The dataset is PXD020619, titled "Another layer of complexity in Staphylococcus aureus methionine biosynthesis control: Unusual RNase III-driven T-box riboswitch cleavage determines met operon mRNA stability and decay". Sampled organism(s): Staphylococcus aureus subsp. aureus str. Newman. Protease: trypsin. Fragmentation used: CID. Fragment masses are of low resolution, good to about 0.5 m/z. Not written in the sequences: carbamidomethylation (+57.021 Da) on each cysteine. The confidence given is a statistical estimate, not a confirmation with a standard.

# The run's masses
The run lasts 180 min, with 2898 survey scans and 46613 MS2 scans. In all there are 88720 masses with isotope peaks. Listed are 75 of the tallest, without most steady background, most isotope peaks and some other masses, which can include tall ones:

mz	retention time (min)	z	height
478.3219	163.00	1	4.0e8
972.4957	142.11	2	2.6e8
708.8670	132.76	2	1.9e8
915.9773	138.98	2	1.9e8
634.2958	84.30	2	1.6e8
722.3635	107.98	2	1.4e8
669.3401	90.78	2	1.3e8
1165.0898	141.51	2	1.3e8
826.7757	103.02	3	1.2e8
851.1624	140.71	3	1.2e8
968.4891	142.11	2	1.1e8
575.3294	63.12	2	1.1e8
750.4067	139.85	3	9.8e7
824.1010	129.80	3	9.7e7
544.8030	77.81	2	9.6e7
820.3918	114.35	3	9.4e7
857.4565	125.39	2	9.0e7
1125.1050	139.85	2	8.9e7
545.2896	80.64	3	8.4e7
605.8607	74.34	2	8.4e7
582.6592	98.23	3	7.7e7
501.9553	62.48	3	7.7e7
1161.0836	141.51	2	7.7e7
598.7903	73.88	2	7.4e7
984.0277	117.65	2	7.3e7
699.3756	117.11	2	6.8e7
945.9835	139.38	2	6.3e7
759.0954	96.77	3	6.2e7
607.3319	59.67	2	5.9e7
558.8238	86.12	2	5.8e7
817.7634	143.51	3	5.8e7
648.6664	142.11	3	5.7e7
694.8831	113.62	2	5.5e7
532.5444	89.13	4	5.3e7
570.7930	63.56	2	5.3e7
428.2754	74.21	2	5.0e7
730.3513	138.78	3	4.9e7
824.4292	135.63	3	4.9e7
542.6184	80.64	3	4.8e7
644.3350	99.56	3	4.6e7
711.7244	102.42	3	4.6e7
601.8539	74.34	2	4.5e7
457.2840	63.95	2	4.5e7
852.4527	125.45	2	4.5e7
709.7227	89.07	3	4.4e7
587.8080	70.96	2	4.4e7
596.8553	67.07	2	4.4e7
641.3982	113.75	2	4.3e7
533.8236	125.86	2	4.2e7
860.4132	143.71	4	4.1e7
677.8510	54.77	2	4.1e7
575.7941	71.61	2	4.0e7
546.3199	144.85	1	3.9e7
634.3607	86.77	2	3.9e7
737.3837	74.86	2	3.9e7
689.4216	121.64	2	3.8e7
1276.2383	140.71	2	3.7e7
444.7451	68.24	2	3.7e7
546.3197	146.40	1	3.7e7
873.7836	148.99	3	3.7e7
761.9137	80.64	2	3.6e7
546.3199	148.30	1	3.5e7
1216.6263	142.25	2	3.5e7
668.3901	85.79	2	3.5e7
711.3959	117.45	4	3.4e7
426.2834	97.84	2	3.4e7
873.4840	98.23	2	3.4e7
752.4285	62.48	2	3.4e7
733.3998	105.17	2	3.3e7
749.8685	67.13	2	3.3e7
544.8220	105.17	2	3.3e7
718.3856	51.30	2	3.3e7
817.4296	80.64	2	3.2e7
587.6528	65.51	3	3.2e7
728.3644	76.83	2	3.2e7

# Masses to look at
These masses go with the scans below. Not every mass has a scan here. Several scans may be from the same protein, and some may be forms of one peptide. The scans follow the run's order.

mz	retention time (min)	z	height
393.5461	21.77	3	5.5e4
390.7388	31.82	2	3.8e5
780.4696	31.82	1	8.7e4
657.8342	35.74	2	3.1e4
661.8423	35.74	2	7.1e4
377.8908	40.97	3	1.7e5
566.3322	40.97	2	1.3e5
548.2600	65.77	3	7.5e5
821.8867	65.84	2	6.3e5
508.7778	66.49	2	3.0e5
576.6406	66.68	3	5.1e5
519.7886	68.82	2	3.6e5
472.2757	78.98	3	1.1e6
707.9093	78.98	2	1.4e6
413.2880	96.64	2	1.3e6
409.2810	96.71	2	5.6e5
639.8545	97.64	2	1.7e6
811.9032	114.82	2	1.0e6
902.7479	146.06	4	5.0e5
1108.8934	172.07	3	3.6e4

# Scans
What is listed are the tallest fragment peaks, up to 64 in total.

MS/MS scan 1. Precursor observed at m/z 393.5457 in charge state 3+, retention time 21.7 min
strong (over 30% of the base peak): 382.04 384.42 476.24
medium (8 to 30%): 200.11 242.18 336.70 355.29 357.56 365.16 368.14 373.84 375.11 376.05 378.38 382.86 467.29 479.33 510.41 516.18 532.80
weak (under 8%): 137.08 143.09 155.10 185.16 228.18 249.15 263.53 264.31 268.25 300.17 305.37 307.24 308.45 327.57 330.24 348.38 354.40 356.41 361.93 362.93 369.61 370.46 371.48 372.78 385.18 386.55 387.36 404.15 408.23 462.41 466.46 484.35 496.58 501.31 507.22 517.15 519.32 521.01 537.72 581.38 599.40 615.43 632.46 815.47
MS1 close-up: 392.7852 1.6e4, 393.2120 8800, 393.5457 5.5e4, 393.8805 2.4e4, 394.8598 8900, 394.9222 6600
Peaks accounted for: 155.10: y1 +K[+8.0142] | 242.18: y2 +S | 355.29: y3 +I | 484.35: y4 +E | 599.40: y5 +D | 300.17: y5^2+ | 365.16: y6^2+ +E | 815.47: y7 +S | 408.23: y7^2+ | 476.24: y8^2+ +K[+8.0142] | 532.80: y9^2+ +I | 228.18: b2 +NI | 200.11: a2 | 467.29: y4-17 or y8-18^2+ | 356.41: y3 isotope
Peptide: NIK[+8.0142]SEDEISK[+8.0142] [0.99]
Protein: Uncharacterized peptidase SAV1708 (SAV1708, Q99TF5)

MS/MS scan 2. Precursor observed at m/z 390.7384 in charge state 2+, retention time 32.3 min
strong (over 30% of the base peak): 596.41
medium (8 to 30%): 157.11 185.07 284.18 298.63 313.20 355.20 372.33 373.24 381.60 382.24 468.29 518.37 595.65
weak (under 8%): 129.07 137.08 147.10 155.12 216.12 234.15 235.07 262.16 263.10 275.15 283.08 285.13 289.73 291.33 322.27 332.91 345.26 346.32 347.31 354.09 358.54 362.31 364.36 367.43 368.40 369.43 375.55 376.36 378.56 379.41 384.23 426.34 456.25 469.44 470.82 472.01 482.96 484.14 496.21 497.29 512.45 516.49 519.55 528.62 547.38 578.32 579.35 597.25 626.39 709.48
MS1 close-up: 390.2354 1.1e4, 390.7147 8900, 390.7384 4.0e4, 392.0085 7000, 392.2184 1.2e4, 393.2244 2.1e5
Peaks accounted for: 155.12: y1 +K[+8.0142] | 284.18: y2 +E | 355.20: y3 +A | 468.29: y4 +L | 596.41: y5 +Q | 298.63: y5^2+ | 709.48: y6 +L | 185.07: b2 +AL | 313.20: b3 +Q | 426.34: b4 +L | 497.29: b5 +A | 626.39: b6 +E | 137.08: y1-18 | 578.32: y5-18 | 579.35: y5-17 | 157.11: a2 | 381.60: precursor-18^2+ | 469.44: y4 isotope | 597.25: y5 isotope
Peptide: ALQLAEK[+8.0142] [0.99]
Protein: cysteine desulfurase (NWMN_1524, A0A0H3KD37)

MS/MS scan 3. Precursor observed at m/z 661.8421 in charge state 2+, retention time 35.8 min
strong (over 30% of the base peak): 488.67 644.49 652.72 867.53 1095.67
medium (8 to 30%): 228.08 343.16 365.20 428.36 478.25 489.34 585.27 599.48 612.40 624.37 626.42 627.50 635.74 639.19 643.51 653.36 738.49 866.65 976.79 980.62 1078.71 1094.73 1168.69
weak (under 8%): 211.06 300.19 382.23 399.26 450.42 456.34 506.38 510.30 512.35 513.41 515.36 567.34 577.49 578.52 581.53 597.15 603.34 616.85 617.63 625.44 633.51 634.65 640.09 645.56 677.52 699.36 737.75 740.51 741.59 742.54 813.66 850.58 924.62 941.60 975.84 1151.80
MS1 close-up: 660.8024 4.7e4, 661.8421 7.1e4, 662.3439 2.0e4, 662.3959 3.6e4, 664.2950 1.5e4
Peaks accounted for: 382.23: y3 +NLK[+8.0142] | 510.30: y4 +Q | 624.37: y5 +N | 738.49: y6 +N | 867.53: y7 +E | 980.62: y8 +I | 1095.67: y9 +D | 612.40: y10^2+ +Q | 228.08: b2 +VQ | 343.16: b3 +D | 456.34: b4 +I | 585.27: b5 +E | 699.36: b6 +N | 941.60: b8 +NQ | 1168.69: b10 +NL | 850.58: y7-17 | 567.34: b5-18 | 924.62: b8-17 | 428.36: a4 | 652.72: precursor-18^2+ | 625.44: y5 isotope
Peptide: VQDIENNQNLK[+8.0142] [0.99]
Protein: ABC transporter, substrate-binding protein (NWMN_0173, A0A0H3KDN6)

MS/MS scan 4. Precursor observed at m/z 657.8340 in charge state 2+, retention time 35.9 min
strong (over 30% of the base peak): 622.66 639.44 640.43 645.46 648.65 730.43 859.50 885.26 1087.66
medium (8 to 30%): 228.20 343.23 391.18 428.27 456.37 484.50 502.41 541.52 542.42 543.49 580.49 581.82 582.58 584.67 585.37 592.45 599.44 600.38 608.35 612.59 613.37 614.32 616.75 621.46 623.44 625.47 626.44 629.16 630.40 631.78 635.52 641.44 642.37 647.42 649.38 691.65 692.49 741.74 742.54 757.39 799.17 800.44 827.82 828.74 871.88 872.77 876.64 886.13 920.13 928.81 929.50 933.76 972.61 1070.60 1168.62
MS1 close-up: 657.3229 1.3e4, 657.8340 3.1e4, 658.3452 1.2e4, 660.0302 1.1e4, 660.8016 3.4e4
Relative to scan 3, this peptide measures about 8.02 Da lighter. The peaks in common include that scan's b2, b3, b4, b5 and b10. Shifted by that mass: scan 3's y4 to 502.41, y6 to 730.43, y7 to 859.50, y8 to 972.61, y9 to 1087.66.
Peaks accounted for: 502.41: y4 | 730.43: y6 +NN | 859.50: y7 +E | 972.61: y8 +I | 1087.66: y9 +D | 608.35: y10^2+ +Q | 228.20: b2 +VQ | 343.23: b3 +D | 456.37: b4 +I | 585.37: b5 +E | 1168.62: b10 | 1070.60: y9-17 | 428.27: a4 | 648.65: precursor-18^2+
Peptide: VQDIENNQNLK [0.99]
Protein: ABC transporter, substrate-binding protein (NWMN_0173, A0A0H3KDN6)

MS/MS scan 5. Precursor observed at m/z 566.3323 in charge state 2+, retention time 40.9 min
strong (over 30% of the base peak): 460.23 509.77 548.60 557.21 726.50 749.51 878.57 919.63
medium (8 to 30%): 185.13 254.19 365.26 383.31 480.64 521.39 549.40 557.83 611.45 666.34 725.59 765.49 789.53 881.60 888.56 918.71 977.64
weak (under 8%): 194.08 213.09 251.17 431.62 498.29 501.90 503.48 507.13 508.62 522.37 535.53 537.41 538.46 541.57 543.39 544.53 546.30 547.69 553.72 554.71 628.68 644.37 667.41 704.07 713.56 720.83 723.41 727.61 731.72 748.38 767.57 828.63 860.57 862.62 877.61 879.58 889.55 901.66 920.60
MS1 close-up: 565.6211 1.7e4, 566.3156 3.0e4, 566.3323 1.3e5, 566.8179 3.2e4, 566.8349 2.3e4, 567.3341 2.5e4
Peaks accounted for: 254.19: y2 +VK[+8.0142] | 383.31: y3 +E | 498.29: y4 +D | 611.45: y5 +L | 726.50: y6 +D | 862.62: y7 +K[+8.0142] | 919.63: y8 +G | 460.23: y8^2+ | 509.77: y9^2+ +V | 521.39: b5 | 749.51: b7 +LD | 878.57: b8 +E | 977.64: b9 +V | 365.26: y3-18 | 901.66: y8-18 | 503.48: b5-18 | 860.57: b8-18 | 185.13: a2 | 557.21: precursor-18^2+ | 522.37: b5 isotope | 727.61: y6 isotope | 879.58: b8 isotope | 920.60: y8 isotope
Peptide: LVGK[+8.0142]DLDEVK[+8.0142] [0.99]
Protein: Uncharacterized protein (NWMN_0115, A0A0H3K6D1)

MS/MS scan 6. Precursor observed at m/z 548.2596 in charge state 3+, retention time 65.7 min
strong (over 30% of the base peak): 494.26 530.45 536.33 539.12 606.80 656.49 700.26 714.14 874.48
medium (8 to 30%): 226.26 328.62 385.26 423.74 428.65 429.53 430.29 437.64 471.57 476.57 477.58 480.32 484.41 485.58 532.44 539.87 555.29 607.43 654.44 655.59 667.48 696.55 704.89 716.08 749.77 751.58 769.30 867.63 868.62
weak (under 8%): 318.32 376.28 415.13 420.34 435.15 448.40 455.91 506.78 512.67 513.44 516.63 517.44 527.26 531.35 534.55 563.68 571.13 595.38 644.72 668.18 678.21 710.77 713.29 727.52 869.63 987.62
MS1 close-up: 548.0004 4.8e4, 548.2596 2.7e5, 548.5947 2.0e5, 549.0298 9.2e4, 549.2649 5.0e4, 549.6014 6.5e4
Peaks accounted for: 226.26: y2 +AK[+8.0142] | 484.41: y4 +EE | 555.29: y5 +A | 656.49: y6 +T | 385.26: y7^2+ +L | 714.14: y12^2+ | 476.57: y12^3+ | 727.52: b6 | 874.48: b7 +F | 987.62: b8 +L | 494.26: b8^2+ | 376.28: y7-18^2+ | 480.32: b4-18 | 595.38: b5-18
Peptide: DTDR[+10.0083]DNFLTAEEAK[+8.0142] [0.99]
Protein: ATP-dependent Clp protease proteolytic subunit (clpP, A6QF76)

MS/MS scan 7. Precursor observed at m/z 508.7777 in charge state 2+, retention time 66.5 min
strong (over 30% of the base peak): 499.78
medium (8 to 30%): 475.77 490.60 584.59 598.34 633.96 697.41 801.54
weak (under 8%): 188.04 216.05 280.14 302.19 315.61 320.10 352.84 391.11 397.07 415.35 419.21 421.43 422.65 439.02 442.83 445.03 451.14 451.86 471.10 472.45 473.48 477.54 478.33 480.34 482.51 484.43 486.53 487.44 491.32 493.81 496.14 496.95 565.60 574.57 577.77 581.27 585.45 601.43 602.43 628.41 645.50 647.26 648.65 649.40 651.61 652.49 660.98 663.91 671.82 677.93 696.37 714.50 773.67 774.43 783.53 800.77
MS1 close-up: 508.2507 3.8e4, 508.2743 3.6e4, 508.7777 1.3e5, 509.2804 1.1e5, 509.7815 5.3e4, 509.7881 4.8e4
Peaks accounted for: 302.19: y2 +FK[+8.0142] | 472.45: y4 +GL | 714.50: y6 +EI | 801.54: y7 +S | 216.05: b2 +NT | 188.04: a2 | 697.41: b7-18 or y6-17 | 499.78: precursor-18^2+ | 473.48: y4 isotope
Peptide: NTSEIGLFK[+8.0142] [0.99]
Protein: Alanine--tRNA ligase (alaS, A6QHF9)

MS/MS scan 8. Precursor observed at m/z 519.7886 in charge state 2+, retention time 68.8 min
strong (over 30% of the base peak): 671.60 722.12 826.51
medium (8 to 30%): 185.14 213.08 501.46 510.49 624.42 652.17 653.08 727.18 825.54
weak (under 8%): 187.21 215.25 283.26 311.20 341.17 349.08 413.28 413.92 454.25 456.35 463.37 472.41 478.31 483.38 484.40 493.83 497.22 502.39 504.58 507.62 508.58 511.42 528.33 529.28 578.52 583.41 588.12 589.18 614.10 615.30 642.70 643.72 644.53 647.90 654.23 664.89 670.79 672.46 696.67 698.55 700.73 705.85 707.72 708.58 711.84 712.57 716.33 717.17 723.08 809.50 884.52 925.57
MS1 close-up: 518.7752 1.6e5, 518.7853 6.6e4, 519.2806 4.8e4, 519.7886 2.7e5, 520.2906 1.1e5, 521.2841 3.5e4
Peaks accounted for: 341.17: y2 +WK[+8.0142] | 583.41: y4 +EI | 712.57: y5 +E | 826.51: y6 +N | 925.57: y7 +V | 213.08: b2 +LV | 456.35: b4 +NE | 698.55: b6 +EI | 884.52: b7 +W | 809.50: y6-17 | 185.14: a2
Peptide: LVNEEIWK[+8.0142] [0.99]
Protein: Alanine--tRNA ligase (alaS, A6QHF9)

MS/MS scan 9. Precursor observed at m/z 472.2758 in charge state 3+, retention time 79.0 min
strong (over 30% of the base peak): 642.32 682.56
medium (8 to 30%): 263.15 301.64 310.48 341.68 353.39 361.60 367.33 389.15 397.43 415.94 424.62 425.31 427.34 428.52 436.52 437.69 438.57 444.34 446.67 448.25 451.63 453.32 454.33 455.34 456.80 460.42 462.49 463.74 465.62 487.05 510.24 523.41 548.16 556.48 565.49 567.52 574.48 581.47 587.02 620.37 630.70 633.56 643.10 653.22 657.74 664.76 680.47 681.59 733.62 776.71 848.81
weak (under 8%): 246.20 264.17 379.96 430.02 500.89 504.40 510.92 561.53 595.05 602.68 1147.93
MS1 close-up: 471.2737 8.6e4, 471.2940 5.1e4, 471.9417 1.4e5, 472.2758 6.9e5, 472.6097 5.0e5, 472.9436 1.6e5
Peaks accounted for: 397.43: y3 +EK[+8.0142]L | 567.52: y5 +GI | 682.56: y6 +D | 523.41: b5 | 733.62: b7 +PI | 367.33: b7^2+ | 453.32: b9^2+ +DG | 1147.93: b11 +IE | 574.48: b11^2+ | 642.32: b12^2+ +K[+8.0142] | 415.94: b8-18^2+ | 444.34: b9-18^2+ | 500.89: b10-18^2+ | 565.49: b11-18^2+ | 633.56: b12-18^2+
Peptide: K[+8.0142]AVDTPIDGIEK[+8.0142]L [0.99]
Protein: Uncharacterized protein (NWMN_0115, A0A0H3K6D1)

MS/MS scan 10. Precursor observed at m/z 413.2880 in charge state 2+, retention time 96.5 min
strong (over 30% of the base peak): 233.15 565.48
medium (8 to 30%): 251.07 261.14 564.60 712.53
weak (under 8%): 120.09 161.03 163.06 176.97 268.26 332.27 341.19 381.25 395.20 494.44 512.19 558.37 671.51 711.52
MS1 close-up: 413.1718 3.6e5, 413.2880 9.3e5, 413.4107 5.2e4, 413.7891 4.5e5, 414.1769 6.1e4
Peaks accounted for: 268.26: y2 +IK[+8.0142] | 381.25: y3 +L | 494.44: y4 +L | 565.48: y5 +A | 712.53: y6 +F | 261.14: b2 +LF | 332.27: b3 +A | 558.37: b5 +LL | 671.51: b6 +I | 233.15: a2 | 120.09: Imm-F
Peptide: LFALLIK[+8.0142] [0.99]
Protein: Uncharacterized peptidase SAV1708 (SAV1708, Q99TF5)

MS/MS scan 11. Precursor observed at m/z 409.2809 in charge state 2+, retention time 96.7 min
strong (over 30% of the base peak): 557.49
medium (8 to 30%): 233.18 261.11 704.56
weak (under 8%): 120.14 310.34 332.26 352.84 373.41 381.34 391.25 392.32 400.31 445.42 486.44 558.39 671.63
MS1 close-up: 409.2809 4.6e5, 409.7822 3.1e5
Compared with scan 10, this peptide measures about 8.01 Da lighter. The peaks in common include that scan's b2, b3 and b6. Shifted by that mass: that scan's y3 to 373.41, y4 to 486.44, y5 to 557.49, y6 to 704.56.
Peaks accounted for: 373.41: y3 +LIK | 486.44: y4 +L | 557.49: y5 +A | 704.56: y6 +F | 261.11: b2 +LF | 332.26: b3 +A | 445.42: b4 +L | 671.63: b6 +LI | 233.18: a2 | 400.31: precursor-18^2+ | 120.14: Imm-F
Peptide: LFALLIK [0.99]
Protein: Uncharacterized peptidase SAV1708 (SAV1708, Q99TF5)

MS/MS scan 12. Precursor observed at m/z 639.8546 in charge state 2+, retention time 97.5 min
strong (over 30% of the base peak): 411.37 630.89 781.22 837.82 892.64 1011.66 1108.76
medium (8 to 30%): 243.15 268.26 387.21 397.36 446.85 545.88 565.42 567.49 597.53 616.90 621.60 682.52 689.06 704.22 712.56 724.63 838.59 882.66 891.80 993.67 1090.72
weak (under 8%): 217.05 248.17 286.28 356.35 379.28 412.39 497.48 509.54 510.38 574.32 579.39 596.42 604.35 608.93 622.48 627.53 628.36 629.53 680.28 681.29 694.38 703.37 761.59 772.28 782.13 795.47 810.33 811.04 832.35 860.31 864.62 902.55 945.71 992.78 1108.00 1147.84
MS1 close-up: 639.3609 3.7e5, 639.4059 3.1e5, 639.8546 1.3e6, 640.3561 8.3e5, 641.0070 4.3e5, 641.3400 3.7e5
Relative to scan 9, this peptide measures about 136.11 Da lighter. Recurring here: that scan's y3, y5 and y6. Shifted by that mass: that scan's b5 to 387.21 (b4 here), b7 to 597.53 (b6 here), b11 to 1011.66 (b10 here).
Peaks accounted for: 397.36: y3 +EK[+8.0142]L | 510.38: y4 +I | 567.49: y5 +G | 682.52: y6 +D | 892.64: y8 +PI | 446.85: y8^2+ | 993.67: y9 +T | 497.48: y9^2+ | 1108.76: y10 +D | 286.28: b3 +AVD | 387.21: b4 +T | 597.53: b6 +PI | 712.56: b7 +D | 882.66: b9 +GI | 1011.66: b10 +E | 1147.84: b11 +K[+8.0142] | 379.28: y3-18 | 1090.72: y10-18 | 545.88: y10-18^2+ | 579.39: b6-18 | 694.38: b7-18 | 864.62: b9-18 | 268.26: b3-18 or y2 | 630.89: precursor-18^2+
Peptide: AVDTPIDGIEK[+8.0142]L [0.99]
Protein: Uncharacterized protein (NWMN_0115, A0A0H3K6D1)

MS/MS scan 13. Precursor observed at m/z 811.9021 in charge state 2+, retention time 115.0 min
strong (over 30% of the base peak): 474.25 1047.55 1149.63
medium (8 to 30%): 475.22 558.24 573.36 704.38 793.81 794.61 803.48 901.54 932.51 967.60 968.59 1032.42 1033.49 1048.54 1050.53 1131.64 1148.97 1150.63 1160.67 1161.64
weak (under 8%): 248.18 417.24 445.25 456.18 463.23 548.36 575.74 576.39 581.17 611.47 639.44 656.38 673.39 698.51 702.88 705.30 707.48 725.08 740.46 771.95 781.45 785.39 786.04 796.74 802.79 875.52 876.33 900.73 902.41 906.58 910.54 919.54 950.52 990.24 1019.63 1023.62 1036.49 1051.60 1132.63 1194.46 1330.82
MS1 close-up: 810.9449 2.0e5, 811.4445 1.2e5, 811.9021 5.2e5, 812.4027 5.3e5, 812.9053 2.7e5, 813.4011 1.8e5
Peaks accounted for: 248.18: y2 +TK | 474.25: y4 +PE | 573.36: y5 +V | 704.38: y6 +M | 803.48: y7 +V | 932.51: y8 +E | 1047.55: y9 +D | 1160.67: y10 +I | 1330.82: y12 +GL | 463.23: b4 | 576.39: b5 +I | 919.54: b8 +DEV | 1050.53: b9 +M | 1149.63: b10 +V | 785.39: y7-18 | 445.25: b4-18 | 558.24: b5-18 | 673.39: b6-18 | 901.54: b8-18 | 1032.42: b9-18 | 1131.64: b10-18 | 548.36: a5 | 475.22: y4 isotope | 705.30: y6 isotope | 902.41: b8-18 isotope | 1033.49: b9-18 isotope | 1048.54: y9 isotope | 1051.60: b9 isotope | 1132.63: b10-18 isotope | 1150.63: b10 isotope | 1161.64: y10 isotope
Peptide: EYGLIDEVMVPETK [0.99]
Protein: ATP-dependent Clp protease proteolytic subunit (clpP, A6QF76)

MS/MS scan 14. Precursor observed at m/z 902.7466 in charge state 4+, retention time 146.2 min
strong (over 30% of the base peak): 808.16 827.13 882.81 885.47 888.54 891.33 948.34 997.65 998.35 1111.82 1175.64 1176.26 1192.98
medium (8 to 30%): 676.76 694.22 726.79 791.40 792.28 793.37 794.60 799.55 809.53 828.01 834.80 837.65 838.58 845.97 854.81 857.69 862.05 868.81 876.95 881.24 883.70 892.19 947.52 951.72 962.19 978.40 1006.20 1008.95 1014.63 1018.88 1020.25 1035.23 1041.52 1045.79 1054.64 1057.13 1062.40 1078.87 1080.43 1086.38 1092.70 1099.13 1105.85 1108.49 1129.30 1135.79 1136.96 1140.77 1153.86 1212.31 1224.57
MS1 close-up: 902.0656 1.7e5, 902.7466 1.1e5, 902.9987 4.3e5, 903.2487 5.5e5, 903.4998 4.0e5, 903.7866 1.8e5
Peaks accounted for: 827.13: y16^2+ | 891.33: y17^2+ +E | 948.34: y18^2+ +L | 997.65: y19^2+ +V | 1192.98: y22^2+ +YNI | 1224.57: b11 | 808.16: b14^2+ +YNI | 978.40: b17^2+ +VLE | 1078.87: b19^2+ +AE | 1129.30: b20^2+ +T
Peptide: FGEPSK[+8.0142]EAQEIYNIVLEAETSAIQAIK[+8.0142]PGIPLK[+8.0142] [0.99]
Protein: Uncharacterized peptidase SAV1708 (SAV1708, Q99TF5)

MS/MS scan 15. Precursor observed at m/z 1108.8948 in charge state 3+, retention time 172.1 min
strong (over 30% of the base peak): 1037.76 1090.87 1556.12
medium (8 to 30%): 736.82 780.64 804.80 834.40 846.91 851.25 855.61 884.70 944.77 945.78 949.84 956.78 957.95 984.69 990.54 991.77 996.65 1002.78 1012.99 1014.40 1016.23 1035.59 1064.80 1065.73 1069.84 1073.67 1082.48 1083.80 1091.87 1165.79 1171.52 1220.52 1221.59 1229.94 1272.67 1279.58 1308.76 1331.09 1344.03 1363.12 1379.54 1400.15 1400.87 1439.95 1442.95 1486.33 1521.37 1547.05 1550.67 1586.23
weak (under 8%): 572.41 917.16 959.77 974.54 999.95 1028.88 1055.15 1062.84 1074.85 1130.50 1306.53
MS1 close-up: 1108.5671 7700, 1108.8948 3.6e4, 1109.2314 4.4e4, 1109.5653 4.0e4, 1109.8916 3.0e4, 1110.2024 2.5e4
Peaks accounted for: 855.61: y8 | 984.69: y9 +E | 1083.80: y10 +V | 851.25: y15^2+ | 1130.50: y20^2+ | 1165.79: y21^2+ +A | 1229.94: y22^2+ +Q | 1279.58: y23^2+ +V | 1556.12: y28^2+ | 1037.76: y28^3+ | 1171.52: b21^2+ | 1550.67: b28^2+ | 1586.23: b29^2+ +A | 1344.03: y24^2+ or y12
Peptide: TIPTLIEVQATENLTHGYFIVEANDEAEAK[+8.0142] [0.99]
Protein: Uncharacterized protein (NWMN_0115, A0A0H3K6D1)

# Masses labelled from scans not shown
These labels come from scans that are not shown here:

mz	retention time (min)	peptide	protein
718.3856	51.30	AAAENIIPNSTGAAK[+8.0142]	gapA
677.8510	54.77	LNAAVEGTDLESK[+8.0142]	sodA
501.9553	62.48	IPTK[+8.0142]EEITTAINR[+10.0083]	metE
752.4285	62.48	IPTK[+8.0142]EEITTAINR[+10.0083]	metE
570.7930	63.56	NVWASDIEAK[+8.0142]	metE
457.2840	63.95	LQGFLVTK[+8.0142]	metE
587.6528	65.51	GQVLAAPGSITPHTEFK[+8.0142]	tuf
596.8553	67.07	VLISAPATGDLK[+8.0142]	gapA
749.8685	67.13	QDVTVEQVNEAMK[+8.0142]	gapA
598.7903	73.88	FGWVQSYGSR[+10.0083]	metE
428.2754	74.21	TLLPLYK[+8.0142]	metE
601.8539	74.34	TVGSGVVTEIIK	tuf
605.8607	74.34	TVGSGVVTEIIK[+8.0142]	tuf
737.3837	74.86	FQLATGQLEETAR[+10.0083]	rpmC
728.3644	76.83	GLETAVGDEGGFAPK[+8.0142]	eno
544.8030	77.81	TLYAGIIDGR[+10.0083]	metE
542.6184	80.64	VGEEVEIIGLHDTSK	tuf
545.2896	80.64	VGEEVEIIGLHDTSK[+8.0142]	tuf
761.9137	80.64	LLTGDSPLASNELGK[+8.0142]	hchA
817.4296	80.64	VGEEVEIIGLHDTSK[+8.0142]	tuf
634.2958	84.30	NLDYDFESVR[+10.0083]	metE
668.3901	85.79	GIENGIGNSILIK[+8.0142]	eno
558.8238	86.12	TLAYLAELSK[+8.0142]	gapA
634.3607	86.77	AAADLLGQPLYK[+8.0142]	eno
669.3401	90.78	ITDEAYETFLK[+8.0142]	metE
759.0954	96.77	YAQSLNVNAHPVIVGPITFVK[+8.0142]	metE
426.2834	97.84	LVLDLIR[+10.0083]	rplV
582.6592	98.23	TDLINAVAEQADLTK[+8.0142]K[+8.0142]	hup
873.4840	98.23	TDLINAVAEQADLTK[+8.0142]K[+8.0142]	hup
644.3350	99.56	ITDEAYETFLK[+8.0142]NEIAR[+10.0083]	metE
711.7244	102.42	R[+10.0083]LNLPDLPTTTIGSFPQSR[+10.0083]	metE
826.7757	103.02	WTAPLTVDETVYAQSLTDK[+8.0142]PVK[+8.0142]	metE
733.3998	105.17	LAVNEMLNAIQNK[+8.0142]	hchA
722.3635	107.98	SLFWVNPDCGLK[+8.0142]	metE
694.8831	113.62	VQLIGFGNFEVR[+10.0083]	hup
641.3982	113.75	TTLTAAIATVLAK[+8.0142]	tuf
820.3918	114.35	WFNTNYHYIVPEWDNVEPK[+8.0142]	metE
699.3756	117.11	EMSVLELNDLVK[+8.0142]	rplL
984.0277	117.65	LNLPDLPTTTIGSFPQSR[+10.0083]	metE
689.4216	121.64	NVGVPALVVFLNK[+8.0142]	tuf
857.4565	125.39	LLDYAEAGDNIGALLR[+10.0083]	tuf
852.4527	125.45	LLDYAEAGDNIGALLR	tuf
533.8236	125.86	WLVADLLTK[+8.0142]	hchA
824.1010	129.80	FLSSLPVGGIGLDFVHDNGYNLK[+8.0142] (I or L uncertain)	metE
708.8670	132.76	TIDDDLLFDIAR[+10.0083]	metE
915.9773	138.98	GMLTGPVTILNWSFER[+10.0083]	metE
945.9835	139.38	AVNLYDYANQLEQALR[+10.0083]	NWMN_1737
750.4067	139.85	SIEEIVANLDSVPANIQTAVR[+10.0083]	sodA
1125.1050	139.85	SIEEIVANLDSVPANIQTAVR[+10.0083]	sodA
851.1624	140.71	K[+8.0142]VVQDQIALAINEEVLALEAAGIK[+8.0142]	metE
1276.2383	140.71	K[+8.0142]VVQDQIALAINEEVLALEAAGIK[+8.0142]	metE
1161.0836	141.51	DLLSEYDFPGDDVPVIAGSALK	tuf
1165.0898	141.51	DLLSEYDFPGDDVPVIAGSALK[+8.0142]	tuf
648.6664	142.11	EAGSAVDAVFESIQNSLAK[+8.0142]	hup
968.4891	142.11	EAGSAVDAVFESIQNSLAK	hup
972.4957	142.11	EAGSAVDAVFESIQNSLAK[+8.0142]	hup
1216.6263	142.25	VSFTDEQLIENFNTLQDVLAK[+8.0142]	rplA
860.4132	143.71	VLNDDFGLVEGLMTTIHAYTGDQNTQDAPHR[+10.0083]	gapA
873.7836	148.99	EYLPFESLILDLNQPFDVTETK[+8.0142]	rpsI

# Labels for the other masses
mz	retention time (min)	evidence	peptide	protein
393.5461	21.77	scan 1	NIK[+8.0142]SEDEISK[+8.0142]	SAV1708
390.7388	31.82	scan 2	ALQLAEK[+8.0142]	cysteine desulfurase (A0A0H3KD37)
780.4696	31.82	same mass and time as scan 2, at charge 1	ALQLAEK[+8.0142]	cysteine desulfurase (A0A0H3KD37)
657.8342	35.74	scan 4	VQDIENNQNLK	ABC transporter, substrate-binding protein (A0A0H3KDN6)
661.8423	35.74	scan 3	VQDIENNQNLK[+8.0142]	ABC transporter, substrate-binding protein (A0A0H3KDN6)
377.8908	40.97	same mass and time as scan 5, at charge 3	LVGK[+8.0142]DLDEVK[+8.0142]	Uncharacterized protein (A0A0H3K6D1)
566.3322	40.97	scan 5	LVGK[+8.0142]DLDEVK[+8.0142]	Uncharacterized protein (A0A0H3K6D1)
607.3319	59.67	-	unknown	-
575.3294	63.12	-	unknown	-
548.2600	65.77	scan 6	DTDR[+10.0083]DNFLTAEEAK[+8.0142]	clpP
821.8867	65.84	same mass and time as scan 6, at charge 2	DTDR[+10.0083]DNFLTAEEAK[+8.0142]	clpP
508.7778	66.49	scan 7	NTSEIGLFK[+8.0142]	alaS
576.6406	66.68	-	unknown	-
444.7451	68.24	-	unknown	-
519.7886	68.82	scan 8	LVNEEIWK[+8.0142]	alaS
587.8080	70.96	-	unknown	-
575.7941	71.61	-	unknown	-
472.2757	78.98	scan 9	K[+8.0142]AVDTPIDGIEK[+8.0142]L	Uncharacterized protein (A0A0H3K6D1)
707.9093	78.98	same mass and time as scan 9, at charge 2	K[+8.0142]AVDTPIDGIEK[+8.0142]L	Uncharacterized protein (A0A0H3K6D1)
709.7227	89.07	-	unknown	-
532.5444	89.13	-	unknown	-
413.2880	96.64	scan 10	LFALLIK[+8.0142]	SAV1708
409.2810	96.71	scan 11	LFALLIK	SAV1708
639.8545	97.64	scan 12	AVDTPIDGIEK[+8.0142]L	Uncharacterized protein (A0A0H3K6D1)
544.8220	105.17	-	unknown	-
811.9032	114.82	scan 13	EYGLIDEVMVPETK	clpP
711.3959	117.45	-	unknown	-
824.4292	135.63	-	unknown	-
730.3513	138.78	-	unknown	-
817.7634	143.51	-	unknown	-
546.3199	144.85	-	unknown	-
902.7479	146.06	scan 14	FGEPSK[+8.0142]EAQEIYNIVLEAETSAIQAIK[+8.0142]PGIPLK[+8.0142]	SAV1708
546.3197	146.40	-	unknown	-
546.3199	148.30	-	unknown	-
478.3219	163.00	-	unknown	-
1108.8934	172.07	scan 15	TIPTLIEVQATENLTHGYFIVEANDEAEAK[+8.0142]	Uncharacterized protein (A0A0H3K6D1)

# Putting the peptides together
- Scans 1, 10, 11 and 14: 3 peptides of Uncharacterized peptidase SAV1708 (SAV1708, Q99TF5). These scans cover residues 41-47, 129-138 and 233-265 of its 351 residues.
- Scans 5, 9, 12 and 15: 4 peptides of Uncharacterized protein (NWMN_0115, A0A0H3K6D1). These scans cover residues 31-60, 78-87 and 158-170 of its 170 residues.
- Scans 6 and 13: 2 peptides of ATP-dependent Clp protease proteolytic subunit (clpP, A6QF76). These scans cover residues 168-195 of its 195 residues.
- Scans 7 and 8: 2 peptides of Alanine--tRNA ligase (alaS, A6QHF9). These scans cover residues 616-623 and 674-682 of its 876 residues.